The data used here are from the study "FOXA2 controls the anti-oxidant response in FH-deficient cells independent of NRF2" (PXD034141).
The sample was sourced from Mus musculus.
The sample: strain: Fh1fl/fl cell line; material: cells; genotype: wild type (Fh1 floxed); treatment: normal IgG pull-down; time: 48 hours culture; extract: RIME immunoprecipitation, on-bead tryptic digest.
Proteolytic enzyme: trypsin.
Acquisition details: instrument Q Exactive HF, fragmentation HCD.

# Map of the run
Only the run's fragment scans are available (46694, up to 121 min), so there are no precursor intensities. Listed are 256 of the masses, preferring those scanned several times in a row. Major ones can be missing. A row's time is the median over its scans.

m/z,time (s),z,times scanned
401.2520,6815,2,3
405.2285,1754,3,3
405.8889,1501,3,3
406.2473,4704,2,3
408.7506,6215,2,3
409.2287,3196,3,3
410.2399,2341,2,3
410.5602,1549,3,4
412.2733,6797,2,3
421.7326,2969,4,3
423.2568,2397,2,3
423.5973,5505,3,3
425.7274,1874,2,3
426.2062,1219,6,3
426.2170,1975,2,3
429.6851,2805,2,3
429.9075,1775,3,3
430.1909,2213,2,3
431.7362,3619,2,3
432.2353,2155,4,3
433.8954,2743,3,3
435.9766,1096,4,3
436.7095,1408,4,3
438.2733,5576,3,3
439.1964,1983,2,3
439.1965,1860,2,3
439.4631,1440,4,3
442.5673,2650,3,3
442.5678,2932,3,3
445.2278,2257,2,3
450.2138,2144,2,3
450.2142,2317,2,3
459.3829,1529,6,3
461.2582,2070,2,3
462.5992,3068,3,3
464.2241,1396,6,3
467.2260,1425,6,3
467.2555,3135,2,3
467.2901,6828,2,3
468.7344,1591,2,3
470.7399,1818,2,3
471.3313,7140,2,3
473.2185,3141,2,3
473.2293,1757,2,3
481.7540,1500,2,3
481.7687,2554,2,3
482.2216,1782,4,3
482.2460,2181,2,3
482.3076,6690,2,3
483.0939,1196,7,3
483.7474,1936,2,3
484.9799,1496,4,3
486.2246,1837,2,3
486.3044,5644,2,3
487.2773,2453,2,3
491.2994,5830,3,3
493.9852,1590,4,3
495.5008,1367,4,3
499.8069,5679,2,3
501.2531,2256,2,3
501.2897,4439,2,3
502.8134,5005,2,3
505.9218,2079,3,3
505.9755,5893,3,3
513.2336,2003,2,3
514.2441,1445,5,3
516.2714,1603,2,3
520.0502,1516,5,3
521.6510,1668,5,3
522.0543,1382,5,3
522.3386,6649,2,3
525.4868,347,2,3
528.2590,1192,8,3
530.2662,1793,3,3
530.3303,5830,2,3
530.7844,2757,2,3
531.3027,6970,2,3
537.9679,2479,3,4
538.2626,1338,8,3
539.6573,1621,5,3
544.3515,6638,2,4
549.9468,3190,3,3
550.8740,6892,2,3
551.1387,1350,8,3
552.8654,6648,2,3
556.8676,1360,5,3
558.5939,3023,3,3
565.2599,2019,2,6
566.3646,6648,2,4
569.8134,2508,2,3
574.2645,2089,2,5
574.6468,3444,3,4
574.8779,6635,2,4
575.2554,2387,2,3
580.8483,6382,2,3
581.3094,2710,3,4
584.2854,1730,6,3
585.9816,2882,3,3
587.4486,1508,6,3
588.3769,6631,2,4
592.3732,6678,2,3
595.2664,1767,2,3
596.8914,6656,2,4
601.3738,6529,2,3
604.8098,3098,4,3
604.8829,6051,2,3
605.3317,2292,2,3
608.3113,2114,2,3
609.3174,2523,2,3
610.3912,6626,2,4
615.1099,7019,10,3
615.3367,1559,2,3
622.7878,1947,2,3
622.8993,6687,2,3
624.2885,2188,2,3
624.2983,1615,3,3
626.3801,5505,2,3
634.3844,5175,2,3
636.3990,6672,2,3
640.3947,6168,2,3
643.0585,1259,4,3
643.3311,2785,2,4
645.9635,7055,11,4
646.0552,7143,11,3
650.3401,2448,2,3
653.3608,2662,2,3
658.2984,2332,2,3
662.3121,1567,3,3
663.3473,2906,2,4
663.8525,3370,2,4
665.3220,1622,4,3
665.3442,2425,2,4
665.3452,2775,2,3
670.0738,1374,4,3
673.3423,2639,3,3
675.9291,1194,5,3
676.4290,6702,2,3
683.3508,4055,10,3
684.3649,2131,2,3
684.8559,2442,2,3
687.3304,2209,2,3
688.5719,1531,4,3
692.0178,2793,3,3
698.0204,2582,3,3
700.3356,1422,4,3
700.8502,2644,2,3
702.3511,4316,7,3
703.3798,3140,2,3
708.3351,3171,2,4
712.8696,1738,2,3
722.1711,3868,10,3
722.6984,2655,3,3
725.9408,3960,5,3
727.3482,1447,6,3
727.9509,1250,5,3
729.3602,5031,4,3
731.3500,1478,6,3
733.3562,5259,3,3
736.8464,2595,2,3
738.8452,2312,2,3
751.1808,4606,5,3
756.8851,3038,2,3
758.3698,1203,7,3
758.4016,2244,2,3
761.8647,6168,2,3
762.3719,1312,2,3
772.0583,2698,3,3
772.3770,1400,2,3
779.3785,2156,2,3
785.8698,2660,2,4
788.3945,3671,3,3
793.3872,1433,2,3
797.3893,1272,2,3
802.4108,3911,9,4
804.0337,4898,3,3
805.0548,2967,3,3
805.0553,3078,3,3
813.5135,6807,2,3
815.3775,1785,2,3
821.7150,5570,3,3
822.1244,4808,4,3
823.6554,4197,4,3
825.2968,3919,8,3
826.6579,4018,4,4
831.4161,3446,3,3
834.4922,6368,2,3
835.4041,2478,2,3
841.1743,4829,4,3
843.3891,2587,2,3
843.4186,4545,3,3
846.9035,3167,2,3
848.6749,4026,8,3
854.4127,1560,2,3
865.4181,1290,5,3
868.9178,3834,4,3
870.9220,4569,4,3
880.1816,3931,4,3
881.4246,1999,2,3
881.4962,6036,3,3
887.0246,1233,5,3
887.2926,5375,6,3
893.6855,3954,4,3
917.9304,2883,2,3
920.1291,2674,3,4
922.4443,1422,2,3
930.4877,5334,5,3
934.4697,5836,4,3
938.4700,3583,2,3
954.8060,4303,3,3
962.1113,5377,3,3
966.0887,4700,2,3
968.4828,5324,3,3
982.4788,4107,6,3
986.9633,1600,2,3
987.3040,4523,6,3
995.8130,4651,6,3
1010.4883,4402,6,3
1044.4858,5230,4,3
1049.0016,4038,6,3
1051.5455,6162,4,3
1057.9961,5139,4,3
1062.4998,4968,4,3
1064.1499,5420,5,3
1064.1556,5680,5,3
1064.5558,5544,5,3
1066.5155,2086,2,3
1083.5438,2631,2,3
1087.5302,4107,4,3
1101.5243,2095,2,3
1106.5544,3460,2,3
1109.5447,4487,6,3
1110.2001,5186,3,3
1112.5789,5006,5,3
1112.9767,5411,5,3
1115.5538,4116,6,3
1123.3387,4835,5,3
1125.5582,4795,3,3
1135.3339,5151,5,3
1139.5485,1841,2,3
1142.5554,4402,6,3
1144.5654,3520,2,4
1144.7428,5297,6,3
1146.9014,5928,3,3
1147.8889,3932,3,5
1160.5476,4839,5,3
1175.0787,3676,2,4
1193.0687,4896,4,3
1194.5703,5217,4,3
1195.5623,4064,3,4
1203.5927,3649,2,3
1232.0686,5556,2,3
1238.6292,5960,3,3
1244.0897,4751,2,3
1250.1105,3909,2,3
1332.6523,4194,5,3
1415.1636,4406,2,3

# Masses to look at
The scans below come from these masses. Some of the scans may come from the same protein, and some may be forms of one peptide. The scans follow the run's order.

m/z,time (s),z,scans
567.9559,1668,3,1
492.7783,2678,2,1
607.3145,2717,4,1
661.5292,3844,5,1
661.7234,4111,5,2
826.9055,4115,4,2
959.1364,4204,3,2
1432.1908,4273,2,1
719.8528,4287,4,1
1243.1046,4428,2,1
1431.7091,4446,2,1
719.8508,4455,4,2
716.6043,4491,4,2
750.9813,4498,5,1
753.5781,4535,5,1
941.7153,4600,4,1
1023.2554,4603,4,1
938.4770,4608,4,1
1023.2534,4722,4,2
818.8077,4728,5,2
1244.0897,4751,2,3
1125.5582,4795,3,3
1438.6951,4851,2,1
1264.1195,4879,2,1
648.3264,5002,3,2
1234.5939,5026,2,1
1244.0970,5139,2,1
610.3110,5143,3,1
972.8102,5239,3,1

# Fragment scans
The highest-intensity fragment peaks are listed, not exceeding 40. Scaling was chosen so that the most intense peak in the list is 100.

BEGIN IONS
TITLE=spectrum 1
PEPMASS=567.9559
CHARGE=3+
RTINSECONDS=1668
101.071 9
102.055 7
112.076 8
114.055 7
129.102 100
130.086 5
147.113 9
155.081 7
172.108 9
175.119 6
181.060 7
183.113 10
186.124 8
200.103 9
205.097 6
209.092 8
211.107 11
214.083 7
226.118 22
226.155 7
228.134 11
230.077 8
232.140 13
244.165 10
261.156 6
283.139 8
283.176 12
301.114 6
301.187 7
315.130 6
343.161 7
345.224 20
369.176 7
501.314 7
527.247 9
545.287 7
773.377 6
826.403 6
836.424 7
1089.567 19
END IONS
Assigned peaks: y1 at 147.113, y2 at 261.156, y7 at 836.424, y9 at 1089.567, y9²⁺ at 545.287, b2 at 228.134, b3 at 343.161, y1-H2O at 129.102, y1-NH3 at 130.086, b2-NH3 at 211.107, imm. Q at 101.071
Possible sequences:
- LNDAQAPK(+27.99)ADNKFNK, 35%
- other, 65%
From: Immunoglobulin G-binding protein A (spa, P38507, Staphylococcus aureus), a common contaminant, if the peptide is right

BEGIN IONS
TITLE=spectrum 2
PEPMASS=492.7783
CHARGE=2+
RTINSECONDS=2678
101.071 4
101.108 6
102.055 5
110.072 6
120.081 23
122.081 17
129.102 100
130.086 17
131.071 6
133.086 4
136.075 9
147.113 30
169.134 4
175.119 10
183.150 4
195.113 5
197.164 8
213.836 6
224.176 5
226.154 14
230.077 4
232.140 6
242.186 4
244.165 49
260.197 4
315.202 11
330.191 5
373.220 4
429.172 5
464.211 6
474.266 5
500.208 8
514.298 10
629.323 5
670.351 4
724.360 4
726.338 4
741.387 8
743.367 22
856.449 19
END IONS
Assigned peaks: y1 at 147.113, y2 at 244.165, y3 at 315.202, y5 at 514.298, y6 at 629.323, y7 at 743.367, y8 at 856.449, b2 at 242.186, b6 at 670.351, b7 at 741.387, y1-H2O at 129.102, y1-NH3 at 130.086, y2-H2O at 226.154, y7-NH3 at 726.338, b2-H2O at 224.176, b7-NH3 at 724.360, a1 at 101.108, ND internal at 230.077, NDAQ internal at 429.172, imm. Q at 101.071
Possible sequences:
- KLNDAQAPK, 99%
From: Immunoglobulin G-binding protein A (spa, P38507, Staphylococcus aureus), a common contaminant

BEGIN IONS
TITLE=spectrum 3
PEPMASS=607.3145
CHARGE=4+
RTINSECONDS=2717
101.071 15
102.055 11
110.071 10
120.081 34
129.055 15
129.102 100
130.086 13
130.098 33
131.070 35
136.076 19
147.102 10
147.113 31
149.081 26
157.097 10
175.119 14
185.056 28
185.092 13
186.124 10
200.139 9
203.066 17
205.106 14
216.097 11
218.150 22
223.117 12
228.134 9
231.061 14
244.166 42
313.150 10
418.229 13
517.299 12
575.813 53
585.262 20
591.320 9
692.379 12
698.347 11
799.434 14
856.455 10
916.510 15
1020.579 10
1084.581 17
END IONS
Assigned peaks: y1 at 147.113, y2 at 244.166, y8 at 856.455, y13²⁺ at 692.379, b2 at 231.061, y1-H2O at 129.102, y1-NH3 at 130.086, a2 at 203.066, imm. Q at 101.071, imm. E at 102.055
Possible sequences:
- DDPSQSANLLAEAKKLNDAQAPK selected as M+2, 50%
- DDPSQSAN(+0.98)LLAEAKKLNDAQAPK selected as M+1, 5%
- other, 45%
From: Immunoglobulin G-binding protein A (spa, P38507, Staphylococcus aureus), a common contaminant, if the peptide is right

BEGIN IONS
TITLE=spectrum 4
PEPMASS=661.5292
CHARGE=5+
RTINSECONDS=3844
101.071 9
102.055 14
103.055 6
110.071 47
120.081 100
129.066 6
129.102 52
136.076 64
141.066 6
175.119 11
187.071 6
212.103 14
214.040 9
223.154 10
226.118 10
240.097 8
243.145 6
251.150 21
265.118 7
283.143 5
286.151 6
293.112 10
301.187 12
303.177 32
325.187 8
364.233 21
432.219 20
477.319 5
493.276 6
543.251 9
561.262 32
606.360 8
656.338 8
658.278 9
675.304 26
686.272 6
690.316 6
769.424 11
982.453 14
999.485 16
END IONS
Assigned peaks: y1 at 175.119, y2 at 303.177, y3 at 432.219, y4 at 561.262, y5 at 675.304, y8 at 999.485, b2 at 187.071, b6 at 690.316, y2-NH3 at 286.151, y4-H2O at 543.251, y5-NH3 at 658.278, y8-NH3 at 982.453, PN internal at 212.103, LH-CO internal at 223.154, NK internal at 243.145, LH internal at 251.150, YE-CO internal at 265.118, YE internal at 293.112, LPN internal at 325.187, ILH internal at 364.233, ILHL internal at 477.319, EILH internal at 493.276, imm. Q at 101.071, imm. E at 102.055, imm. H at 110.071, imm. F at 120.081, imm. Y at 136.076
Possible sequences:
- ADNKFNKEQQNAFYEILHLPNLNEEQR selected as M+1, 90%
From: Immunoglobulin G-binding protein A (spa, P38507, Staphylococcus aureus), a common contaminant

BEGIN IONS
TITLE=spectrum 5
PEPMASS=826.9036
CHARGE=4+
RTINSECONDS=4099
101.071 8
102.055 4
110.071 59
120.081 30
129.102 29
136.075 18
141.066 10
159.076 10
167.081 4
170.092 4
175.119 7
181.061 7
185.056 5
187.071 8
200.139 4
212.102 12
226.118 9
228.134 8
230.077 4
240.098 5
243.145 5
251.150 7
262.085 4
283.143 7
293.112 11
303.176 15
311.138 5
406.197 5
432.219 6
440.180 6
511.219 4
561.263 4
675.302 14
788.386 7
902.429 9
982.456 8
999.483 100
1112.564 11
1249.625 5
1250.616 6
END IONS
Assigned peaks: y1 at 175.119, y2 at 303.176, y3 at 432.219, y4 at 561.263, y5 at 675.302, y6 at 788.386, y7 at 902.429, y8 at 999.483, y9 at 1112.564, y10 at 1249.625, b2 at 187.071, y8-NH3 at 982.456, a2 at 159.076, NL-CO internal at 200.139, PN internal at 212.102, NL internal at 228.134, DN internal at 230.077, NK internal at 243.145, LH internal at 251.150, FY-CO internal at 283.143, YE internal at 293.112, FY internal at 311.138, YEI internal at 406.197, FYE internal at 440.180, AFYE internal at 511.219, imm. Q at 101.071, imm. E at 102.055, imm. H at 110.071, imm. F at 120.081, imm. Y at 136.075
Possible sequences:
- ADNKFN(+0.98)KEQQNAFYEILHLPNLNEEQR selected as M+1, 30%
- ADN(+0.98)KFNKEQQN(+0.98)AFYEILHLPNLNEEQR, 10%
- ADNKFN(+0.98)KEQQN(+0.98)AFYEILHLPNLNEEQR, 10%
- ADNKFNKEQ(+0.98)QNAFYEILHLPNLNEEQR selected as M+1, 10%
- other, 40%
From: Immunoglobulin G-binding protein A (spa, P38507, Staphylococcus aureus), a common contaminant, if the peptide is right

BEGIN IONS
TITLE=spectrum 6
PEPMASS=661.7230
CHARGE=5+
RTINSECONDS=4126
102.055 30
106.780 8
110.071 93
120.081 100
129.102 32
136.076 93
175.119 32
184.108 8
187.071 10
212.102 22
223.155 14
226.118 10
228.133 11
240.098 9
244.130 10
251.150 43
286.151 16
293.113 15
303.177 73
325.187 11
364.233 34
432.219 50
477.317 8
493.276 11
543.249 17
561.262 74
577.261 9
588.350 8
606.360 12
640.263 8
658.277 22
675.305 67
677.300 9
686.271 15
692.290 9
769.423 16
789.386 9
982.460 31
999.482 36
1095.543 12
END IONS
Assigned peaks: y1 at 175.119, y2 at 303.177, y3 at 432.219, y4 at 561.262, y5 at 675.305, y8 at 999.482, b2 at 187.071, b5 at 577.261, b6 at 692.290, y2-NH3 at 286.151, y4-H2O at 543.249, y5-NH3 at 658.277, y8-NH3 at 982.460, y9-NH3 at 1095.543, PN-CO internal at 184.108, PN internal at 212.102, LH-CO internal at 223.155, NL internal at 228.133, N(+0.98)K internal at 244.130, LH internal at 251.150, YE internal at 293.113, LPN internal at 325.187, ILH internal at 364.233, ILHL internal at 477.317, EILH internal at 493.276, imm. E at 102.055, imm. H at 110.071, imm. F at 120.081, imm. Y at 136.076
Possible sequences:
- ADN(+0.98)KFN(+0.98)KEQQNAFYEILHLPNLNEEQR, 50%
- ADN(+0.98)KFNKEQQN(+0.98)AFYEILHLPNLNEEQR, 15%
- ADN(+0.98)KFNKEQQNAFYEILHLPNLNEEQR selected as M+1, 5%
- other, 30%
From: Immunoglobulin G-binding protein A (spa, P38507, Staphylococcus aureus), a common contaminant, if the peptide is right

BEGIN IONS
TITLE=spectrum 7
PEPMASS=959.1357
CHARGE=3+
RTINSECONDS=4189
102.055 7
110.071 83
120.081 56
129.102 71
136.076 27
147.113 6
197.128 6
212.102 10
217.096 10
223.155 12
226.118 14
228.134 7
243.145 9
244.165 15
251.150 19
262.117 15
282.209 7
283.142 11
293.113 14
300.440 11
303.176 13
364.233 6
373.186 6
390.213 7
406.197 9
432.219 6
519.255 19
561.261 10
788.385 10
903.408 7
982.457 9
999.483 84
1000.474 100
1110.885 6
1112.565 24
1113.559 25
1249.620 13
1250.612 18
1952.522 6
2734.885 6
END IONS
Assigned peaks: y2 at 303.176, y3 at 432.219, y4 at 561.261, y6 at 788.385, y8 at 999.483, y9 at 1112.565, y10 at 1249.620, b2 at 262.117, b3 at 390.213, b4 at 519.255, y8-NH3 at 982.457, b3-NH3 at 373.186, PN internal at 212.102, LH-CO internal at 223.155, NL internal at 228.134, NK internal at 243.145, LH internal at 251.150, YE internal at 293.113, ILH internal at 364.233, YEI internal at 406.197, imm. E at 102.055, imm. H at 110.071, imm. F at 120.081, imm. Y at 136.076, y9 M+1 at 1113.559
Possible sequences:
- FNKEQQN(+0.98)AFYEILHLPNLNEEQR, 30%
- FNKEQQNAFYEILHLPN(+0.98)LNEEQR, 25%
- FNKEQQ(+0.98)NAFYEILHLPNLNEEQR, 10%
- FNKEQQNAFYEILHLPNLNEEQR selected as M+1, 10%
- other, 25%
From: Immunoglobulin G-binding protein A (spa, P38507, Staphylococcus aureus), a common contaminant, if the peptide is right

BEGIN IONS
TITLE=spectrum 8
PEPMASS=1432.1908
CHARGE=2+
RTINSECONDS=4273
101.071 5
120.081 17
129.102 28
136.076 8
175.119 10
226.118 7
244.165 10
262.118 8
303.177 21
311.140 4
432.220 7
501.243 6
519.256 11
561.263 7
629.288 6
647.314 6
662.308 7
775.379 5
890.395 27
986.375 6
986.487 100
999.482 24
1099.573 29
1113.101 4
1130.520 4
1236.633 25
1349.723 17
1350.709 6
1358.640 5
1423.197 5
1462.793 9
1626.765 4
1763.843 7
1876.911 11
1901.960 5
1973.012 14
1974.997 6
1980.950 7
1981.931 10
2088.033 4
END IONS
Assigned peaks: y1 at 175.119, y2 at 303.177, y3 at 432.220, y4 at 561.263, y5 at 662.308, y8 at 986.487, y9 at 1099.573, y10 at 1236.633, y11 at 1349.723, y12 at 1462.793, y15 at 1901.960, y16 at 1973.012, b2 at 262.118, b4 at 519.256, b5 at 647.314, b6 at 775.379, b7 at 890.395, b13 at 1626.765, b14 at 1763.843, b15 at 1876.911, b17 at 2088.033, b4-H2O at 501.243, prec-NH3²⁺ at 1423.197, FY internal at 311.140, imm. Q at 101.071, imm. F at 120.081, imm. Y at 136.076
Possible sequences:
- FNKEQQN(+0.98)AFYEILHLPNLTEEQR selected as M+1, 90%
From: Immunoglobulin G-binding protein A (spa, P38507, Staphylococcus aureus), a common contaminant

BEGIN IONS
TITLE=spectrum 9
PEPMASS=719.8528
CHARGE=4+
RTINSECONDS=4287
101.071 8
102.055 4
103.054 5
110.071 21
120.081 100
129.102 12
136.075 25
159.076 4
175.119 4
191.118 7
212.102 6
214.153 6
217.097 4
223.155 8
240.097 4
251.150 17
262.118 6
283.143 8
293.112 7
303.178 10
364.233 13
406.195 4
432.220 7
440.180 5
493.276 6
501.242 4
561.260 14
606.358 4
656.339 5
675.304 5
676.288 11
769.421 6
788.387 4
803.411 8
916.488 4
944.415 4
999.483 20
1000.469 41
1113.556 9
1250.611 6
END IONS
Assigned peaks: y1 at 175.119, y2 at 303.178, y3 at 432.220, y4 at 561.260, y5 at 675.304, y6 at 788.387, y8 at 1000.469, y9 at 1113.556, y10 at 1250.611, y13²⁺ at 803.411, b2 at 262.118, b4-H2O at 501.242, LH-CO internal at 223.155, LH internal at 251.150, YE internal at 293.112, ILH internal at 364.233, YEI internal at 406.195, FYE internal at 440.180, EILH internal at 493.276, imm. Q at 101.071, imm. E at 102.055, imm. H at 110.071, imm. F at 120.081, imm. Y at 136.075
Possible sequences:
- FNKEQQNAFYEILHLPN(+0.98)LNEEQR selected as M+1, 30%
- FNKEQQN(+0.98)AFYEILHLPN(+0.98)LNEEQR, 20%
- FNKEQQ(+0.98)NAFYEILHLPN(+0.98)LNEEQR, 15%
- FNKEQ(+0.98)QNAFYEILHLPN(+0.98)LNEEQR, 15%
- other, 20%
From: Immunoglobulin G-binding protein A (spa, P38507, Staphylococcus aureus), a common contaminant, if the peptide is right

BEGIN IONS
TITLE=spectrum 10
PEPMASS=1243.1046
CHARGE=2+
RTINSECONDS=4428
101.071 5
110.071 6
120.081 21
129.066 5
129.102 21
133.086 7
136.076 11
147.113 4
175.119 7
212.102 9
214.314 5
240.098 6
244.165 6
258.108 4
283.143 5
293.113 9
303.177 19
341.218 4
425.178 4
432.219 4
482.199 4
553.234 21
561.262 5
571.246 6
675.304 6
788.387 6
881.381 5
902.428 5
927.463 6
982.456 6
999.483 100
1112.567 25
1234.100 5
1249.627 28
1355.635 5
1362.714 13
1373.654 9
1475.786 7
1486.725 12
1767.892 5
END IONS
Assigned peaks: y1 at 175.119, y2 at 303.177, y3 at 432.219, y4 at 561.262, y5 at 675.304, y6 at 788.387, y7 at 902.428, y8 at 999.483, y9 at 1112.567, y10 at 1249.627, y11 at 1362.714, y12 at 1475.786, y14 at 1767.892, b2 at 258.108, b5 at 571.246, b7 at 881.381, b11 at 1373.654, b12 at 1486.725, y8-NH3 at 982.456, b2-H2O at 240.098, b4-H2O at 482.199, b5-H2O at 553.234, b11-H2O at 1355.635, prec-H2O²⁺ at 1234.100, PN internal at 212.102, YE internal at 293.113, imm. Q at 101.071, imm. H at 110.071, imm. F at 120.081, imm. Y at 136.076
Possible sequences:
- EQQNAFYEILHLPNLNEEQR, 99%
From: Immunoglobulin G-binding protein A (spa, P38507, Staphylococcus aureus), a common contaminant

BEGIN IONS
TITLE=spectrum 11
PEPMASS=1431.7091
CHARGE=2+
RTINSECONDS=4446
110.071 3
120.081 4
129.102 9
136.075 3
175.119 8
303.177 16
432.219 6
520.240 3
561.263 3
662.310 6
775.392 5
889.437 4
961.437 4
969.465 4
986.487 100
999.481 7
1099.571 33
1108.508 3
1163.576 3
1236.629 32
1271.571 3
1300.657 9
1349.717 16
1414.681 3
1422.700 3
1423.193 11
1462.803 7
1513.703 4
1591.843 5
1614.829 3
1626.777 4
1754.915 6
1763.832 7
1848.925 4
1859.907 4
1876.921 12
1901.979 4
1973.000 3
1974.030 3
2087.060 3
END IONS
Assigned peaks: y1 at 175.119, y2 at 303.177, y3 at 432.219, y4 at 561.263, y5 at 662.310, y6 at 775.392, y7 at 889.437, y8 at 986.487, y9 at 1099.571, y10 at 1236.629, y11 at 1349.717, y12 at 1462.803, y13 at 1591.843, y14 at 1754.915, y15 at 1901.979, y16 at 1973.000, y17 at 2087.060, y21²⁺ at 1300.657, b4 at 520.240, b8 at 961.437, b9 at 1108.508, b10 at 1271.571, b12 at 1513.703, b13 at 1626.777, b14 at 1763.832, b15 at 1876.921, y8-NH3 at 969.465, y19-NH3²⁺ at 1163.576, b15-NH3 at 1859.907, a15 at 1848.925, prec-H2O²⁺ at 1422.700, prec-NH3²⁺ at 1423.193, imm. H at 110.071, imm. F at 120.081, imm. Y at 136.075
Possible sequences:
- FN(+0.98)KEQQNAFYEILHLPNLTEEQR, 98%
From: Immunoglobulin G-binding protein A (spa, P38507, Staphylococcus aureus), a common contaminant

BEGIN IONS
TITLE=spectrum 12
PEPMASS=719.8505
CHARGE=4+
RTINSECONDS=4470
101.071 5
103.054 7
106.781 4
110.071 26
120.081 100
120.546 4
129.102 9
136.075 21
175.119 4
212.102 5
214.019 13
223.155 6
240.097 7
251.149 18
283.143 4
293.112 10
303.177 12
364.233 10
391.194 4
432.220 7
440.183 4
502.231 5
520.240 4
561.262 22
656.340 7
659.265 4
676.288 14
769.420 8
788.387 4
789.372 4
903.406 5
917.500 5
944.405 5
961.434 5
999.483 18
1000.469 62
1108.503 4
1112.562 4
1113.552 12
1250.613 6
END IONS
Relative to scan 10, this peptide measures about 391.18 Da heavier. Shared peaks include that scan's y1, y2, y3 and y4.
Assigned peaks: y1 at 175.119, y2 at 303.177, y3 at 432.220, y4 at 561.262, y5 at 676.288, y6 at 789.372, y7 at 903.406, y8 at 1000.469, y9 at 1113.552, y10 at 1250.613, b3 at 391.194, b4 at 520.240, b8 at 961.434, b9 at 1108.503, y5-NH3 at 659.265, b4-H2O at 502.231, b8-NH3 at 944.405, PN internal at 212.102, LH-CO internal at 223.155, LH internal at 251.149, YE internal at 293.112, ILH internal at 364.233, FYE internal at 440.183, imm. Q at 101.071, imm. H at 110.071, imm. F at 120.081, imm. Y at 136.075
Possible sequences:
- FN(+0.98)KEQQNAFYEILHLPNLN(+0.98)EEQR, 95%
From: Immunoglobulin G-binding protein A (spa, P38507, Staphylococcus aureus), a common contaminant

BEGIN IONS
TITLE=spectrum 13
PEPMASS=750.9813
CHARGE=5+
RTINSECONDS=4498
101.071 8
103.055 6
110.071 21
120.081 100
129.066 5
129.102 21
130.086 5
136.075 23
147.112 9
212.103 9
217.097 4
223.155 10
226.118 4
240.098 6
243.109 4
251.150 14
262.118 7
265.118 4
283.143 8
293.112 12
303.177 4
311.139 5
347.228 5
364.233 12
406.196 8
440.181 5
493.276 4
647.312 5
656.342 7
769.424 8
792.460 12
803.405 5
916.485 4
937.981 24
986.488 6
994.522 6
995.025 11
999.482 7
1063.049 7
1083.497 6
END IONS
Assigned peaks: y1 at 147.112, y3 at 347.228, y7 at 792.460, y16²⁺ at 937.981, y17²⁺ at 994.522, y18²⁺ at 1063.049, b2 at 262.118, b5 at 647.312, y1-H2O at 129.102, y1-NH3 at 130.086, PN internal at 212.103, LH-CO internal at 223.155, QN internal at 243.109, LH internal at 251.150, YE-CO internal at 265.118, FY-CO internal at 283.143, YE internal at 293.112, FY internal at 311.139, ILH internal at 364.233, YEI internal at 406.196, FYE internal at 440.181, EILH internal at 493.276, imm. Q at 101.071, imm. H at 110.071, imm. F at 120.081, imm. Y at 136.075, y17²⁺ M+1 at 995.025
Possible sequences:
- FNKEQQNAFYEILHLPNLTEEQRN(+0.98)GFIQSLK selected as M+1, 50%
- FNKEQQN(+0.98)AFYEILHLPNLTEEQRN(+0.98)GFIQSLK, 25%
- FNKEQQ(+0.98)NAFYEILHLPNLTEEQRN(+0.98)GFIQSLK, 10%
- other, 15%
From: Immunoglobulin G-binding protein A (spa, P38507, Staphylococcus aureus), a common contaminant

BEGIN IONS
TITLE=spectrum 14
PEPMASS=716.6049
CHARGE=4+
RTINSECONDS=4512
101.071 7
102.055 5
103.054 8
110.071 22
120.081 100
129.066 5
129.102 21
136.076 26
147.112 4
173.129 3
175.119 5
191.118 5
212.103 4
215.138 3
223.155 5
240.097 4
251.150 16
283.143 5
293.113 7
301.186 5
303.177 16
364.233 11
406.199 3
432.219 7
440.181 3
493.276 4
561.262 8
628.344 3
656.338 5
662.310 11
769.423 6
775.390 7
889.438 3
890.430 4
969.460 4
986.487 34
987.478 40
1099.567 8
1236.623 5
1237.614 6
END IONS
Assigned peaks: y1 at 175.119, y2 at 303.177, y3 at 432.219, y4 at 561.262, y5 at 662.310, y6 at 775.390, y7 at 889.438, y8 at 986.487, y9 at 1099.567, y10 at 1236.623, b16²⁺ at 987.478, y8-NH3 at 969.460, PN internal at 212.103, LT internal at 215.138, LH-CO internal at 223.155, LH internal at 251.150, YE internal at 293.113, ILH internal at 364.233, YEI internal at 406.199, FYE internal at 440.181, EILH internal at 493.276, imm. Q at 101.071, imm. E at 102.055, imm. H at 110.071, imm. F at 120.081, imm. Y at 136.076
Possible sequences:
- FNKEQ(+0.98)QNAFYEILHLPNLTEEQR selected as M+1, 20%
- FN(+0.98)KEQQN(+0.98)AFYEILHLPNLTEEQR, 20%
- FNKEQQ(+0.98)N(+0.98)AFYEILHLPNLTEEQR, 10%
- FNKEQ(+0.98)QN(+0.98)AFYEILHLPNLTEEQR, 10%
- other, 40%
From: Immunoglobulin G-binding protein A (spa, P38507, Staphylococcus aureus), a common contaminant, if the peptide is right

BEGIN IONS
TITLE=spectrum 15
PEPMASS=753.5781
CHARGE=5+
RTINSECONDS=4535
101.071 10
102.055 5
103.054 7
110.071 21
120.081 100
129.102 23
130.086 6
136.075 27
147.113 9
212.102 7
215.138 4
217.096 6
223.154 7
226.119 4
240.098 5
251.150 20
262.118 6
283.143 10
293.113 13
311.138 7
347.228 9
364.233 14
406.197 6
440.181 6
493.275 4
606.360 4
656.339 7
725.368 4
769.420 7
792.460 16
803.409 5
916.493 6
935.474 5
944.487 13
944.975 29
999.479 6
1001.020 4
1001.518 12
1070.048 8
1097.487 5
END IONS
Assigned peaks: y1 at 147.113, y3 at 347.228, y7 at 792.460, y12²⁺ at 725.368, y16²⁺ at 944.975, y17²⁺ at 1001.518, y18²⁺ at 1070.048, y23³⁺ at 935.474, b2 at 262.118, y1-H2O at 129.102, y1-NH3 at 130.086, PN internal at 212.102, LH-CO internal at 223.154, LH internal at 251.150, FY-CO internal at 283.143, YE internal at 293.113, FY internal at 311.138, ILH internal at 364.233, YEI internal at 406.197, FYE internal at 440.181, EILH internal at 493.275, imm. Q at 101.071, imm. E at 102.055, imm. H at 110.071, imm. F at 120.081, imm. Y at 136.075
Possible sequences:
- FNKEQQNAFYEILHLPNLN(+0.98)EEQRN(+0.98)GFIQSLK, 50%
- FNKEQQNAFYEILHLPN(+0.98)LNEEQRN(+0.98)GFIQSLK, 25%
- other, 25%
From: Immunoglobulin G-binding protein A (spa, P38507, Staphylococcus aureus), a common contaminant, if the peptide is right

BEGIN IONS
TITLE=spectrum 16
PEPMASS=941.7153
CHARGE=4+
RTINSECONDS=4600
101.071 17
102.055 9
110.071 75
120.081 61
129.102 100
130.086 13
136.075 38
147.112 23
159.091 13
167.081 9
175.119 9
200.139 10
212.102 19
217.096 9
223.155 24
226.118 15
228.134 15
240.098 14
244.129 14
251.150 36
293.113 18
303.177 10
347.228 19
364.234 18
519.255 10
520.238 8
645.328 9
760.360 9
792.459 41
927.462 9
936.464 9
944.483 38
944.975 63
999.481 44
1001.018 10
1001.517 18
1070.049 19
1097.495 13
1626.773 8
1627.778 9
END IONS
Assigned peaks: y1 at 147.112, y3 at 347.228, y7 at 792.459, y16²⁺ at 944.975, y17²⁺ at 1001.517, y18²⁺ at 1070.049, b4 at 519.255, y1-H2O at 129.102, y1-NH3 at 130.086, y16-NH3²⁺ at 936.464, NL-CO internal at 200.139, PN internal at 212.102, LH-CO internal at 223.155, NL internal at 228.134, LH internal at 251.150, YE internal at 293.113, ILH internal at 364.234, imm. Q at 101.071, imm. E at 102.055, imm. H at 110.071, imm. F at 120.081, imm. Y at 136.075
Possible sequences:
- FNKEQQNAFYEILHLPNLN(+0.98)EEQRN(+0.98)GFIQSLK, 15%
- FNKEQQNAFYEILHLPN(+0.98)LNEEQRN(+0.98)GFIQSLK, 15%
- FNKEQQNAFYEILHLPNLNEEQ(+0.98)RN(+0.98)GFIQSLK, 5%
- FN(+0.98)KEQQNAFYEILHLPNLNEEQRN(+0.98)GFIQSLK, 5%
- other, 60%
From: Immunoglobulin G-binding protein A (spa, P38507, Staphylococcus aureus), a common contaminant, if the peptide is right

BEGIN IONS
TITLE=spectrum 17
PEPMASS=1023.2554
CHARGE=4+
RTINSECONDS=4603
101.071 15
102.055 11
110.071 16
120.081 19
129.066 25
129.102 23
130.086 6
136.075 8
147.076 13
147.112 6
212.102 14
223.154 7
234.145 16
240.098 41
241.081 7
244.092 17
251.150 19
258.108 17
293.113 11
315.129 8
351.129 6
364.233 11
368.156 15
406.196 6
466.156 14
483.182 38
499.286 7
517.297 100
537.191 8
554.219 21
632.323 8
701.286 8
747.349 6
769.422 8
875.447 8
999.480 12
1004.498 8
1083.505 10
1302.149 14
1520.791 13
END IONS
Assigned peaks: y1 at 147.112, y2 at 234.145, y5 at 517.297, y6 at 632.323, y7 at 747.349, y8 at 875.447, y14 at 1520.791, y23²⁺ at 1302.149, b2 at 258.108, y1-H2O at 129.102, y1-NH3 at 130.086, y5-H2O at 499.286, b2-H2O at 240.098, b2-NH3 at 241.081, b3-H2O at 368.156, b4-H2O at 483.182, b5-H2O at 554.219, b6-H2O at 701.286, a1 at 102.055, PN internal at 212.102, LH-CO internal at 223.154, QN(+0.98) internal at 244.092, LH internal at 251.150, YE internal at 293.113, QN(+0.98)A internal at 315.129, ILH internal at 364.233, YEI internal at 406.196, imm. Q at 101.071, imm. H at 110.071, imm. F at 120.081, imm. Y at 136.075
Possible sequences:
- EQQN(+0.98)AFYEILHLPNLTEEQRN(+0.98)GFIQSLKDDPSVSK, 65%
- EQQN(+0.98)AFYEILHLPN(+0.98)LTEEQRNGFIQSLKDDPSVSK, 10%
- other, 25%
From: Immunoglobulin G-binding protein A (spa, P38507, Staphylococcus aureus), a common contaminant, if the peptide is right

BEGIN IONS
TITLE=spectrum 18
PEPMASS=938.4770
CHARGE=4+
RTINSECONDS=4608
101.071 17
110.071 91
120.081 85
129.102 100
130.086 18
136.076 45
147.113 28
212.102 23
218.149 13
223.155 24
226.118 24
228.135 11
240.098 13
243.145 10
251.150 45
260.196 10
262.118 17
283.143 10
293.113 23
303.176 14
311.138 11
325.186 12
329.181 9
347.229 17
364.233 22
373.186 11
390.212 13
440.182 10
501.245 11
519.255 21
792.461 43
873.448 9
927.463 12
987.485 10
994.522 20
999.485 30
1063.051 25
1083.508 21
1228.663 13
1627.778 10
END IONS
Assigned peaks: y1 at 147.113, y2 at 260.196, y3 at 347.229, y7 at 792.461, y17²⁺ at 994.522, y18²⁺ at 1063.051, b2 at 262.118, b3 at 390.212, b4 at 519.255, y1-H2O at 129.102, y1-NH3 at 130.086, b3-NH3 at 373.186, b4-H2O at 501.245, PN internal at 212.102, LH-CO internal at 223.155, NL internal at 228.135, NK internal at 243.145, LH internal at 251.150, FY-CO internal at 283.143, YE internal at 293.113, FY internal at 311.138, LPN internal at 325.186, NLT internal at 329.181, ILH internal at 364.233, FYE internal at 440.182, imm. Q at 101.071, imm. H at 110.071, imm. F at 120.081, imm. Y at 136.076
Possible sequences:
- FNKEQQNAFYEILHLPNLTEEQRN(+0.98)GFIQSLK selected as M+1, 40%
- FNKEQQN(+0.98)AFYEILHLPNLTEEQRN(+0.98)GFIQSLK, 25%
- FNKEQQ(+0.98)NAFYEILHLPNLTEEQRN(+0.98)GFIQSLK, 10%
- FNKEQ(+0.98)QNAFYEILHLPNLTEEQRN(+0.98)GFIQSLK, 5%
- other, 20%
From: Immunoglobulin G-binding protein A (spa, P38507, Staphylococcus aureus), a common contaminant, if the peptide is right

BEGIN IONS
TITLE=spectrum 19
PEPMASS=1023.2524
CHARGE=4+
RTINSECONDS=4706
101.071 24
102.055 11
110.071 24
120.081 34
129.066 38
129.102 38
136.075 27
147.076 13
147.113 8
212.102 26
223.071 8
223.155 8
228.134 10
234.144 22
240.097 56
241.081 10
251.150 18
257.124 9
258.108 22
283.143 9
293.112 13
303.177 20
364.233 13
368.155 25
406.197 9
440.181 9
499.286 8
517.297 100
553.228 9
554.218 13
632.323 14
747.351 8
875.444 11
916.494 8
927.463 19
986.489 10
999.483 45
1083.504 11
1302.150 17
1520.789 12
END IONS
Assigned peaks: y1 at 147.113, y2 at 234.144, y5 at 517.297, y6 at 632.323, y7 at 747.351, y8 at 875.444, y14 at 1520.789, y23²⁺ at 1302.150, b2 at 258.108, y1-H2O at 129.102, y5-H2O at 499.286, b2-H2O at 240.097, b2-NH3 at 241.081, b3-H2O at 368.155, b5-H2O at 554.218, a1 at 102.055, PN internal at 212.102, LH-CO internal at 223.155, NL internal at 228.134, LH internal at 251.150, QQ internal at 257.124, YE internal at 293.112, ILH internal at 364.233, YEI internal at 406.197, FYE internal at 440.181, imm. Q at 101.071, imm. H at 110.071, imm. F at 120.081, imm. Y at 136.075
Possible sequences:
- EQQN(+0.98)AFYEILHLPNLTEEQRN(+0.98)GFIQSLKDDPSVSK, 55%
- EQQN(+0.98)AFYEILHLPN(+0.98)LTEEQRNGFIQSLKDDPSVSK, 10%
- EQQNAFYEILHLPN(+0.98)LTEEQRN(+0.98)GFIQSLKDDPSVSK, 5%
- other, 30%
From: Immunoglobulin G-binding protein A (spa, P38507, Staphylococcus aureus), a common contaminant, if the peptide is right

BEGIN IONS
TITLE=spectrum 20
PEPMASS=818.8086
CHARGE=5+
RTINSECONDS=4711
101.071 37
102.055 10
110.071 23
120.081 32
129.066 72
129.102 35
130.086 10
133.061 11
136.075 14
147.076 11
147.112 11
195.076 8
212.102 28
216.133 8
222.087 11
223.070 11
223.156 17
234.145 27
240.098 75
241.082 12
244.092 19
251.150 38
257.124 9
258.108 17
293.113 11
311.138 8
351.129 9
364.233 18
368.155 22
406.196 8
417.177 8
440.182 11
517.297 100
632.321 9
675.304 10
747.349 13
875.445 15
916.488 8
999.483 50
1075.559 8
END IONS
Assigned peaks: y1 at 147.112, y2 at 234.145, y5 at 517.297, y6 at 632.321, y7 at 747.349, y8 at 875.445, y10 at 1075.559, b2 at 258.108, y1-H2O at 129.102, y1-NH3 at 130.086, y2-H2O at 216.133, b2-H2O at 240.098, b2-NH3 at 241.082, b3-H2O at 368.155, a1 at 102.055, LH-CO internal at 223.156, LH internal at 251.150, QQ internal at 257.124, YE internal at 293.113, FY internal at 311.138, ILH internal at 364.233, YEI internal at 406.196, FYE internal at 440.182, imm. Q at 101.071, imm. H at 110.071, imm. F at 120.081, imm. Y at 136.075
Possible sequences:
- EQQNAFYEILHLPN(+0.98)LTEEQRNGFIQSLKDDPSVSK selected as M+1, 15%
- EQQNAFYEILHLPN(+0.98)LTEEQRN(+0.98)GFIQSLKDDPSVSK, 10%
- EQQN(+0.98)AFYEILHLPNLTEEQRN(+0.98)GFIQSLKDDPSVSK, 10%
- EQQNAFYEILHLPNLTEEQRN(+0.98)GFIQ(+0.98)SLKDDPSVSK, 5%
- other, 60%
From: Immunoglobulin G-binding protein A (spa, P38507, Staphylococcus aureus), a common contaminant, if the peptide is right

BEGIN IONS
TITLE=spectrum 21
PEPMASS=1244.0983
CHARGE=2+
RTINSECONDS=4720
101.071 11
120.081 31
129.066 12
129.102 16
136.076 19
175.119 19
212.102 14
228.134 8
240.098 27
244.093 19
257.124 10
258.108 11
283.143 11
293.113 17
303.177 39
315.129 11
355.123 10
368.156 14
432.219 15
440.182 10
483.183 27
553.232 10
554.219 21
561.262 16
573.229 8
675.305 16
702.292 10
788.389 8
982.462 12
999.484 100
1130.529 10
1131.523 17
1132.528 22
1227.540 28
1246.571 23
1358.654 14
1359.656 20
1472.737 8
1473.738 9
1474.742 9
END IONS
Assigned peaks: y1 at 175.119, y2 at 303.177, y3 at 432.219, y4 at 561.262, y5 at 675.305, y6 at 788.389, y8 at 999.484, b2 at 258.108, y8-NH3 at 982.462, b2-H2O at 240.098, b3-H2O at 368.156, b4-H2O at 483.183, b5-H2O at 554.219, PN internal at 212.102, NL internal at 228.134, QN(+0.98) internal at 244.093, QQ internal at 257.124, YE internal at 293.113, QN(+0.98)A internal at 315.129, FYE internal at 440.182, imm. Q at 101.071, imm. F at 120.081, imm. Y at 136.076
Possible sequences:
- EQQN(+0.98)AFYEILHLPNLNEEQR selected as M+1, 90%
From: Immunoglobulin G-binding protein A (spa, P38507, Staphylococcus aureus), a common contaminant

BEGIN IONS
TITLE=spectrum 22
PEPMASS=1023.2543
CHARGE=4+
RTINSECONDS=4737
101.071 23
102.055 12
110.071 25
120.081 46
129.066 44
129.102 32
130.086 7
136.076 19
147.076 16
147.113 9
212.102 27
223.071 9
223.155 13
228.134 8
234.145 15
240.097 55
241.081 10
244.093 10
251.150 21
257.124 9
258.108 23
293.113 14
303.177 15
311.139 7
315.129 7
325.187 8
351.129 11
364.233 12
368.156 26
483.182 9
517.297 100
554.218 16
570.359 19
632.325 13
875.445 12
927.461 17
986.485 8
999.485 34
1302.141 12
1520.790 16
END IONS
Assigned peaks: y1 at 147.113, y2 at 234.145, y5 at 517.297, y6 at 632.325, y8 at 875.445, y14 at 1520.790, y23²⁺ at 1302.141, b2 at 258.108, y1-H2O at 129.102, y1-NH3 at 130.086, b2-H2O at 240.097, b2-NH3 at 241.081, b3-H2O at 368.156, b4-H2O at 483.182, b5-H2O at 554.218, a1 at 102.055, PN internal at 212.102, LH-CO internal at 223.155, NL internal at 228.134, QN(+0.98) internal at 244.093, LH internal at 251.150, QQ internal at 257.124, YE internal at 293.113, FY internal at 311.139, QN(+0.98)A internal at 315.129, LPN internal at 325.187, ILH internal at 364.233, imm. Q at 101.071, imm. H at 110.071, imm. F at 120.081, imm. Y at 136.076
Possible sequences:
- EQQN(+0.98)AFYEILHLPNLTEEQRN(+0.98)GFIQSLKDDPSVSK, 35%
- EQQN(+0.98)AFYEILHLPN(+0.98)LTEEQRNGFIQSLKDDPSVSK, 5%
- EQQNAFYEILHLPNLTEEQRN(+0.98)GFIQSLKDDPSVSK selected as M+1, 5%
- other, 55%
From: Immunoglobulin G-binding protein A (spa, P38507, Staphylococcus aureus), a common contaminant, if the peptide is right

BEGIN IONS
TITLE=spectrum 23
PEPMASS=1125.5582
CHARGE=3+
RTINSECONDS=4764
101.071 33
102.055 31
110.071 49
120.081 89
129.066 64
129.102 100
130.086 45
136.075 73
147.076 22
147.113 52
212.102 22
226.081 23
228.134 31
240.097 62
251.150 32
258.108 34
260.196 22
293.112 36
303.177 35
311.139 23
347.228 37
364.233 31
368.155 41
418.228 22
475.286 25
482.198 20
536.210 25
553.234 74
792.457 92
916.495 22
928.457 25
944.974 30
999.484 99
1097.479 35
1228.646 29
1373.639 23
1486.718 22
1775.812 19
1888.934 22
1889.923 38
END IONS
Assigned peaks: y1 at 147.113, y2 at 260.196, y3 at 347.228, y4 at 475.286, y7 at 792.457, y16 at 1888.934, y16²⁺ at 944.974, b2 at 258.108, b11 at 1373.639, b12 at 1486.718, y1-H2O at 129.102, y1-NH3 at 130.086, b2-H2O at 240.097, b3-H2O at 368.155, b4-H2O at 482.198, b5-H2O at 553.234, a1 at 102.055, LN internal at 228.134, LH internal at 251.150, YE internal at 293.112, FY internal at 311.139, ILH internal at 364.233, imm. Q at 101.071, imm. H at 110.071, imm. F at 120.081, imm. Y at 136.075, y16 M+1 at 1889.923
Possible sequences:
- EQQNAFYEILHLPN(+0.98)LNEEQRN(+0.98)GFIQSLK, 35%
- EQQNAFYEILHLPNLN(+0.98)EEQRN(+0.98)GFIQSLK, 30%
- EQQNAFYEILHLPNLNEEQ(+0.98)RN(+0.98)GFIQSLK, 15%
- other, 20%
From: Immunoglobulin G-binding protein A (spa, P38507, Staphylococcus aureus), a common contaminant, if the peptide is right

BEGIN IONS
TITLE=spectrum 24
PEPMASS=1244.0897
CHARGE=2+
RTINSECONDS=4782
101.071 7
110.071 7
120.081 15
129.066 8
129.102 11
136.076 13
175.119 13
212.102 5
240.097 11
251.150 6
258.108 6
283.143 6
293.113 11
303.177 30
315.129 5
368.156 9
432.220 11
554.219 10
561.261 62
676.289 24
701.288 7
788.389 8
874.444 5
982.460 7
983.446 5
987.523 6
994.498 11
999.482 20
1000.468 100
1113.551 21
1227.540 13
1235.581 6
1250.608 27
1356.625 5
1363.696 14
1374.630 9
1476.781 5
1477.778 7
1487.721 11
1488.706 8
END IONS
Against scan 10, this peptide measures about 1.97 Da heavier. Shared peaks include that scan's b2, y1, y2, y3 and y4.
Assigned peaks: y1 at 175.119, y2 at 303.177, y3 at 432.220, y4 at 561.261, y5 at 676.289, y8 at 1000.468, y9 at 1113.551, y10 at 1250.608, y11 at 1363.696, y12 at 1476.781, b2 at 258.108, b11 at 1374.630, b12 at 1487.721, y8-H2O at 982.460, y8-NH3 at 983.446, b2-H2O at 240.097, b3-H2O at 368.156, b5-H2O at 554.219, b6-H2O at 701.288, b11-H2O at 1356.625, prec-NH3²⁺ at 1235.581, PN internal at 212.102, LH internal at 251.150, YE internal at 293.113, QN(+0.98)A internal at 315.129, imm. Q at 101.071, imm. H at 110.071, imm. F at 120.081, imm. Y at 136.076, y12 M+1 at 1477.778
Possible sequences:
- EQQN(+0.98)AFYEILHLPNLN(+0.98)EEQR, 90%
From: Immunoglobulin G-binding protein A (spa, P38507, Staphylococcus aureus), a common contaminant

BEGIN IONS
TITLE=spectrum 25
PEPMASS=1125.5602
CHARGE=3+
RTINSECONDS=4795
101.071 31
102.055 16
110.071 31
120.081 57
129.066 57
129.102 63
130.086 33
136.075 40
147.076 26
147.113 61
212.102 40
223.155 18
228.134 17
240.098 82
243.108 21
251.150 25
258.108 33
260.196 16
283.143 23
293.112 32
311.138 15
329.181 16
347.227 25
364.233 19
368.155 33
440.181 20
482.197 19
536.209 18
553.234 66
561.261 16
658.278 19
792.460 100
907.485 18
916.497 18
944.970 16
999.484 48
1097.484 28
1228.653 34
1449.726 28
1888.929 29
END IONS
Assigned peaks: y1 at 147.113, y2 at 260.196, y3 at 347.227, y7 at 792.460, y8 at 907.485, y12 at 1449.726, y16 at 1888.929, y16²⁺ at 944.970, b2 at 258.108, y1-H2O at 129.102, y1-NH3 at 130.086, b2-H2O at 240.098, b3-H2O at 368.155, b4-H2O at 482.197, b5-H2O at 553.234, a1 at 102.055, PN internal at 212.102, LH-CO internal at 223.155, NL internal at 228.134, QN internal at 243.108, LH internal at 251.150, FY-CO internal at 283.143, YE internal at 293.112, FY internal at 311.138, IQS internal at 329.181, ILH internal at 364.233, FYE internal at 440.181, imm. Q at 101.071, imm. H at 110.071, imm. F at 120.081, imm. Y at 136.075
Possible sequences:
- EQQNAFYEILHLPNLN(+0.98)EEQRN(+0.98)GFIQSLK, 55%
- EQQNAFYEILHLPN(+0.98)LNEEQRN(+0.98)GFIQSLK, 30%
- other, 15%
From: Immunoglobulin G-binding protein A (spa, P38507, Staphylococcus aureus), a common contaminant

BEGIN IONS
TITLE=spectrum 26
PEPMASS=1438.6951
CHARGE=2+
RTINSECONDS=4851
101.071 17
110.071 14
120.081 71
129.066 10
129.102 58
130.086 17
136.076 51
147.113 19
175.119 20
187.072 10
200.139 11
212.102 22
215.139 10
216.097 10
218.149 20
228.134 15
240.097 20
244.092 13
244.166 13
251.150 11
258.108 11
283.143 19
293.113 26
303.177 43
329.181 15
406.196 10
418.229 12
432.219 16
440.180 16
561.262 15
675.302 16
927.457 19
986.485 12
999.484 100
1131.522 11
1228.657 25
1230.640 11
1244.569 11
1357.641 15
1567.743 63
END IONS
Assigned peaks: y1 at 175.119, y2 at 303.177, y3 at 432.219, y4 at 561.262, y5 at 675.302, y8 at 999.484, YEI internal at 406.196, FYE internal at 440.180, imm. Q at 101.071, imm. H at 110.071, imm. F at 120.081, imm. Y at 136.076
Possible sequences:
- FN(+0.98)KEQQNAFYEILHLPNLNEEQR selected as M+1, 20%
- FN(+0.98)KEQQN(+0.98)AFYEILHLPNLNEEQR, 20%
- FN(+0.98)KEQQ(+0.98)NAFYEILHLPNLNEEQR, 10%
- FN(+0.98)KEQ(+0.98)QNAFYEILHLPNLNEEQR, 10%
- other, 40%
From: Immunoglobulin G-binding protein A (spa, P38507, Staphylococcus aureus), a common contaminant, if the peptide is right

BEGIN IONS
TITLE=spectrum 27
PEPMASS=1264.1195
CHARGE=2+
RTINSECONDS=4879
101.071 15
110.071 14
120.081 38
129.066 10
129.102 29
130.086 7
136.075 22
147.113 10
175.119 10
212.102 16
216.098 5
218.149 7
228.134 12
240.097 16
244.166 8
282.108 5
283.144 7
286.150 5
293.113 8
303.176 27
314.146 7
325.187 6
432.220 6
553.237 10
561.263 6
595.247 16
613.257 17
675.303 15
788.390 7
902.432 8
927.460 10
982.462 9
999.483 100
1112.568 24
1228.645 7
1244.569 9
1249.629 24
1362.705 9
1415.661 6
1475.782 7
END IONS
Against scan 10, this peptide measures about 42.03 Da heavier. Recurring here: scan 10's y4, y5, y6, y7, y8, y9, y10 and y11. Moved by the same mass: that scan's b11 to 1415.661.
Assigned peaks: y1 at 175.119, y2 at 303.176, y3 at 432.220, y4 at 561.263, y5 at 675.303, y6 at 788.390, y7 at 902.432, y8 at 999.483, y9 at 1112.568, y10 at 1249.629, y11 at 1362.705, b5 at 613.257, b11 at 1415.661, y2-NH3 at 286.150, y8-NH3 at 982.462, b2-H2O at 282.108, b5-H2O at 595.247, PN internal at 212.102, NL internal at 228.134, YE internal at 293.113, QNA internal at 314.146, LPN internal at 325.187, imm. Q at 101.071, imm. H at 110.071, imm. F at 120.081, imm. Y at 136.075
Possible sequences:
- (+42.01)-EQQNAFYEILHLPNLNEEQR, 85%
- other, 15%
From: Immunoglobulin G-binding protein A (spa, P38507, Staphylococcus aureus), a common contaminant

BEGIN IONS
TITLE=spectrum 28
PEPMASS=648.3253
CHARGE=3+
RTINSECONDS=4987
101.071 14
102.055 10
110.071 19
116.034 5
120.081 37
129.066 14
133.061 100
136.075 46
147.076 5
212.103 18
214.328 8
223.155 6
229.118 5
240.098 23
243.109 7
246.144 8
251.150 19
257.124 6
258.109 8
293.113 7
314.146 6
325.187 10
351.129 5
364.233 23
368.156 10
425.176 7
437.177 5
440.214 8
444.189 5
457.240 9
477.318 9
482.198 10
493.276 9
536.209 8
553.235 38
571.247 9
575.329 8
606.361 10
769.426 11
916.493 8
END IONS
Compared with scan 10, this peptide measures about 542.24 Da lighter. Shared peaks include scan 10's b2 and b5. Moved by the same mass: scan 10's y5 to 133.061 (y1 here), y6 to 246.144 (y2 here), y8 to 457.240 (y4 here).
Assigned peaks: y1 at 133.061, y2 at 246.144, y4 at 457.240, b2 at 258.109, b5 at 571.247, y1-NH3 at 116.034, y2-NH3 at 229.118, y4-NH3 at 440.214, b2-H2O at 240.098, b3-H2O at 368.156, b4-H2O at 482.198, b5-H2O at 553.235, a1 at 102.055, PN internal at 212.103, LH-CO internal at 223.155, QN internal at 243.109, LH internal at 251.150, QQ internal at 257.124, YE internal at 293.113, QNA internal at 314.146, LPN internal at 325.187, ILH internal at 364.233, ILHL internal at 477.318, EILH internal at 493.276, imm. Q at 101.071, imm. H at 110.071, imm. F at 120.081, imm. Y at 136.075
Possible sequences:
- EQQNAFYEILHLPNLN, 90%
From: Immunoglobulin G-binding protein A (spa, P38507, Staphylococcus aureus), a common contaminant

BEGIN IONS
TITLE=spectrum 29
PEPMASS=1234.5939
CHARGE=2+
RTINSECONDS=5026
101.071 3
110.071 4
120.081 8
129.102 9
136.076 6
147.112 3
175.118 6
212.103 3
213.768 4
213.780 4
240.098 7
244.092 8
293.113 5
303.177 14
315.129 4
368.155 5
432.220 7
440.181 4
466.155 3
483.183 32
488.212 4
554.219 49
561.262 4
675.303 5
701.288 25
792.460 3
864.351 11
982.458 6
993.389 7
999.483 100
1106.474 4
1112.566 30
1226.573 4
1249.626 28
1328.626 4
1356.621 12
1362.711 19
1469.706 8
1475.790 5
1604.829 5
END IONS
Compared with scan 10, this peptide measures about 17.02 Da lighter. Shared peaks include scan 10's y3, y4, y5, y8, y9, y10, y11 and y12. Moved by the same mass: that scan's b5 to 554.219, b7 to 864.351, b11 to 1356.621, b12 to 1469.706.
Assigned peaks: y1 at 175.118, y2 at 303.177, y3 at 432.220, y4 at 561.262, y5 at 675.303, y8 at 999.483, y9 at 1112.566, y10 at 1249.626, y11 at 1362.711, y12 at 1475.790, y13 at 1604.829, b4 at 483.183, b5 at 554.219, b6 at 701.288, b7 at 864.351, b8 at 993.389, b9 at 1106.474, b11 at 1356.621, b12 at 1469.706, y8-NH3 at 982.458, b2-H2O at 240.098, b3-H2O at 368.155, b4-NH3 at 466.155, a11 at 1328.626, PN internal at 212.103, NE internal at 244.092, YE internal at 293.113, FYE internal at 440.181, imm. Q at 101.071, imm. H at 110.071, imm. F at 120.081, imm. Y at 136.076
Possible sequences:
- EQQN(-17.03)AFYEILHLPNLNEEQR, 75%
- other, 25%
From: Immunoglobulin G-binding protein A (spa, P38507, Staphylococcus aureus), a common contaminant, if the peptide is right

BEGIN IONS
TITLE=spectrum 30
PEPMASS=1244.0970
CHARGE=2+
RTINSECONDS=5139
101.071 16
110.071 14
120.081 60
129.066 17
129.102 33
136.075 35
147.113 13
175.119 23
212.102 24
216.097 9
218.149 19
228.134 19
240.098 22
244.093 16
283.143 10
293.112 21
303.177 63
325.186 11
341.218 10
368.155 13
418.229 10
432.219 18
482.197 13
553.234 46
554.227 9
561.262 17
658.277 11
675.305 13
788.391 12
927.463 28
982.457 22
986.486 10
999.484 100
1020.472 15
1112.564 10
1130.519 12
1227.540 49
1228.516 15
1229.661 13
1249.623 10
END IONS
Assigned peaks: y1 at 175.119, y2 at 303.177, y3 at 432.219, y4 at 561.262, y5 at 675.305, y6 at 788.391, y8 at 999.484, y9 at 1112.564, y10 at 1249.623, y5-NH3 at 658.277, y8-NH3 at 982.457, b2-H2O at 240.098, b3-H2O at 368.155, PN internal at 212.102, QN(+0.98)-CO internal at 216.097, NL internal at 228.134, QN(+0.98) internal at 244.093, YE internal at 293.112, LPN internal at 325.186, imm. Q at 101.071, imm. H at 110.071, imm. F at 120.081, imm. Y at 136.075
Possible sequences:
- EQQN(+0.98)AFYEILHLPNLNEEQR selected as M+1, 85%
- other, 15%
From: Immunoglobulin G-binding protein A (spa, P38507, Staphylococcus aureus), a common contaminant

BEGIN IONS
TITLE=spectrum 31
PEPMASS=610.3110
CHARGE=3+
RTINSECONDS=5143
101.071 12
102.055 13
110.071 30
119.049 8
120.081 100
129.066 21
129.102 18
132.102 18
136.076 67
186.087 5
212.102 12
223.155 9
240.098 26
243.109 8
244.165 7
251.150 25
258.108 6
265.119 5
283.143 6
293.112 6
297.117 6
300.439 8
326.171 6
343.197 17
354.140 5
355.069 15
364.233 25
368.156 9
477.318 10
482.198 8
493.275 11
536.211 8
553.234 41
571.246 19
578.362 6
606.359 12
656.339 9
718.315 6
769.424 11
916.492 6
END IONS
Compared with scan 28, the neutral mass is about 114.04 Da lighter. The peaks in common include that scan's b2 and b5. Moved by the same mass: scan 28's y2 to 132.102 (y1 here), y4 to 343.197 (y3 here).
Assigned peaks: y1 at 132.102, y3 at 343.197, b2 at 258.108, b5 at 571.246, b6 at 718.315, y3-NH3 at 326.171, b2-H2O at 240.098, b3-H2O at 368.156, b4-H2O at 482.198, b5-H2O at 553.234, a1 at 102.055, NA internal at 186.087, PN internal at 212.102, LH-CO internal at 223.155, QN internal at 243.109, LH internal at 251.150, YE-CO internal at 265.119, YE internal at 293.112, ILH internal at 364.233, ILHL internal at 477.318, EILH internal at 493.275, imm. Q at 101.071, imm. H at 110.071, imm. F at 120.081, imm. Y at 136.076
Possible sequences:
- EQQNAFYEILHLPNL, 90%
From: Immunoglobulin G-binding protein A (spa, P38507, Staphylococcus aureus), a common contaminant

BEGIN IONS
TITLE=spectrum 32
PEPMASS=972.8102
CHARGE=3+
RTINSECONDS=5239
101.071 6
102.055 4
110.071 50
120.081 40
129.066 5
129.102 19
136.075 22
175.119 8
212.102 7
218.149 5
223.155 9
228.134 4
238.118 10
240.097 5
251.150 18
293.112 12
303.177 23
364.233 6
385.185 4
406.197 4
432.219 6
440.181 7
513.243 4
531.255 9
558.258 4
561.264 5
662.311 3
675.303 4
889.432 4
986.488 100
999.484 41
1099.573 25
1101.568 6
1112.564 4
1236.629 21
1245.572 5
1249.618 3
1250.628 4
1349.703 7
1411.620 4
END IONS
Assigned peaks: y1 at 175.119, y2 at 303.177, y5 at 675.303, y8 at 999.484, y9 at 1112.564, y10 at 1249.618, b3 at 432.219, b4 at 561.264, ILH internal at 364.233, YEI internal at 406.197, FYE internal at 440.181, imm. Q at 101.071, imm. E at 102.055, imm. H at 110.071, imm. F at 120.081, imm. Y at 136.075, y10 M+1 at 1250.628
Possible sequences:
- (+42.01)-FNKEQQNAFYEILHLPNLNEEQR, 35%
- other, 65%
From: Immunoglobulin G-binding protein A (spa, P38507, Staphylococcus aureus), a common contaminant, if the peptide is right

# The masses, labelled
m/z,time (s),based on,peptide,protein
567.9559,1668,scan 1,LNDAQAPK(+27.99)ADNKFNK (only a guess),"spa of Staphylococcus aureus, a contaminant, if the peptide is right"
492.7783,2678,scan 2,KLNDAQAPK,"spa of Staphylococcus aureus, a contaminant"
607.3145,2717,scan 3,DDPSQSANLLAEAKKLNDAQAPK selected as M+2 (uncertain),"spa of Staphylococcus aureus, a contaminant, if the peptide is right"
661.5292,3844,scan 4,ADNKFNKEQQNAFYEILHLPNLNEEQR selected as M+1,"spa of Staphylococcus aureus, a contaminant"
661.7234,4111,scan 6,ADN(+0.98)KFN(+0.98)KEQQNAFYEILHLPNLNEEQR (only a guess),"spa of Staphylococcus aureus, a contaminant, if the peptide is right"
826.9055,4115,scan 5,ADNKFN(+0.98)KEQQNAFYEILHLPNLNEEQR selected as M+1 (only a guess),"spa of Staphylococcus aureus, a contaminant, if the peptide is right"
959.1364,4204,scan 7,FNKEQQN(+0.98)AFYEILHLPNLNEEQR (only a guess),"spa of Staphylococcus aureus, a contaminant, if the peptide is right"
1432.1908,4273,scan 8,FNKEQQN(+0.98)AFYEILHLPNLTEEQR selected as M+1,"spa of Staphylococcus aureus, a contaminant"
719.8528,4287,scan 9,FNKEQQNAFYEILHLPN(+0.98)LNEEQR selected as M+1 (only a guess),"spa of Staphylococcus aureus, a contaminant, if the peptide is right"
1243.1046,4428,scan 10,EQQNAFYEILHLPNLNEEQR,"spa of Staphylococcus aureus, a contaminant"
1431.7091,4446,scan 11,FN(+0.98)KEQQNAFYEILHLPNLTEEQR,"spa of Staphylococcus aureus, a contaminant"
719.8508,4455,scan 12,FN(+0.98)KEQQNAFYEILHLPNLN(+0.98)EEQR,"spa of Staphylococcus aureus, a contaminant"
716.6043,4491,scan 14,FNKEQ(+0.98)QNAFYEILHLPNLTEEQR selected as M+1 (only a guess),"spa of Staphylococcus aureus, a contaminant, if the peptide is right"
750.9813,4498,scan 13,FNKEQQNAFYEILHLPNLTEEQRN(+0.98)GFIQSLK selected as M+1 (modification uncertain),"spa of Staphylococcus aureus, a contaminant"
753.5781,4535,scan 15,FNKEQQNAFYEILHLPNLN(+0.98)EEQRN(+0.98)GFIQSLK (only a guess),"spa of Staphylococcus aureus, a contaminant, if the peptide is right"
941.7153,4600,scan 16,FNKEQQNAFYEILHLPNLN(+0.98)EEQRN(+0.98)GFIQSLK (only a guess),"spa of Staphylococcus aureus, a contaminant, if the peptide is right"
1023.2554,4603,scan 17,EQQN(+0.98)AFYEILHLPNLTEEQRN(+0.98)GFIQSLKDDPSVSK (uncertain),"spa of Staphylococcus aureus, a contaminant, if the peptide is right"
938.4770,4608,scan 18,FNKEQQNAFYEILHLPNLTEEQRN(+0.98)GFIQSLK selected as M+1 (only a guess),"spa of Staphylococcus aureus, a contaminant, if the peptide is right"
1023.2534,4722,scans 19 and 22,EQQN(+0.98)AFYEILHLPNLTEEQRN(+0.98)GFIQSLKDDPSVSK (uncertain),"spa of Staphylococcus aureus, a contaminant, if the peptide is right"
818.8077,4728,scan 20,EQQNAFYEILHLPN(+0.98)LTEEQRNGFIQSLKDDPSVSK selected as M+1 (only a guess),"spa of Staphylococcus aureus, a contaminant, if the peptide is right"
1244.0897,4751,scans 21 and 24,EQQN(+0.98)AFYEILHLPNLN(+0.98)EEQR,"spa of Staphylococcus aureus, a contaminant"
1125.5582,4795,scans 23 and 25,EQQNAFYEILHLPNLN(+0.98)EEQRN(+0.98)GFIQSLK (site uncertain),"spa of Staphylococcus aureus, a contaminant"
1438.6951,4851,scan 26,FN(+0.98)KEQQNAFYEILHLPNLNEEQR selected as M+1 (only a guess),"spa of Staphylococcus aureus, a contaminant, if the peptide is right"
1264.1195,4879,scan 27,(+42.01)-EQQNAFYEILHLPNLNEEQR,"spa of Staphylococcus aureus, a contaminant"
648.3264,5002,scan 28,EQQNAFYEILHLPNLN,"spa of Staphylococcus aureus, a contaminant"
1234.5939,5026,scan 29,EQQN(-17.03)AFYEILHLPNLNEEQR (uncertain),"spa of Staphylococcus aureus, a contaminant, if the peptide is right"
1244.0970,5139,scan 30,EQQN(+0.98)AFYEILHLPNLNEEQR selected as M+1,"spa of Staphylococcus aureus, a contaminant"
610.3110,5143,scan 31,EQQNAFYEILHLPNL,"spa of Staphylococcus aureus, a contaminant"
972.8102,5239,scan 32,(+42.01)-FNKEQQNAFYEILHLPNLNEEQR (only a guess),"spa of Staphylococcus aureus, a contaminant, if the peptide is right"

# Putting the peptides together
- Scans 2, 4, 8, 10, 11, 12, 13, 21, 24, 25, 27, 28, 30 and 31: 9 peptides of Immunoglobulin G-binding protein A (spa, P38507, Staphylococcus aureus), a common contaminant. These scans cover residues 212-246, 261-269 and 274-304 of its 508 residues. Scans 1, 3, 5, 6, 7, 9, 14, 15, 16, 17, 18, 19, 20, 22, 23, 26, 29 and 32 may belong here too.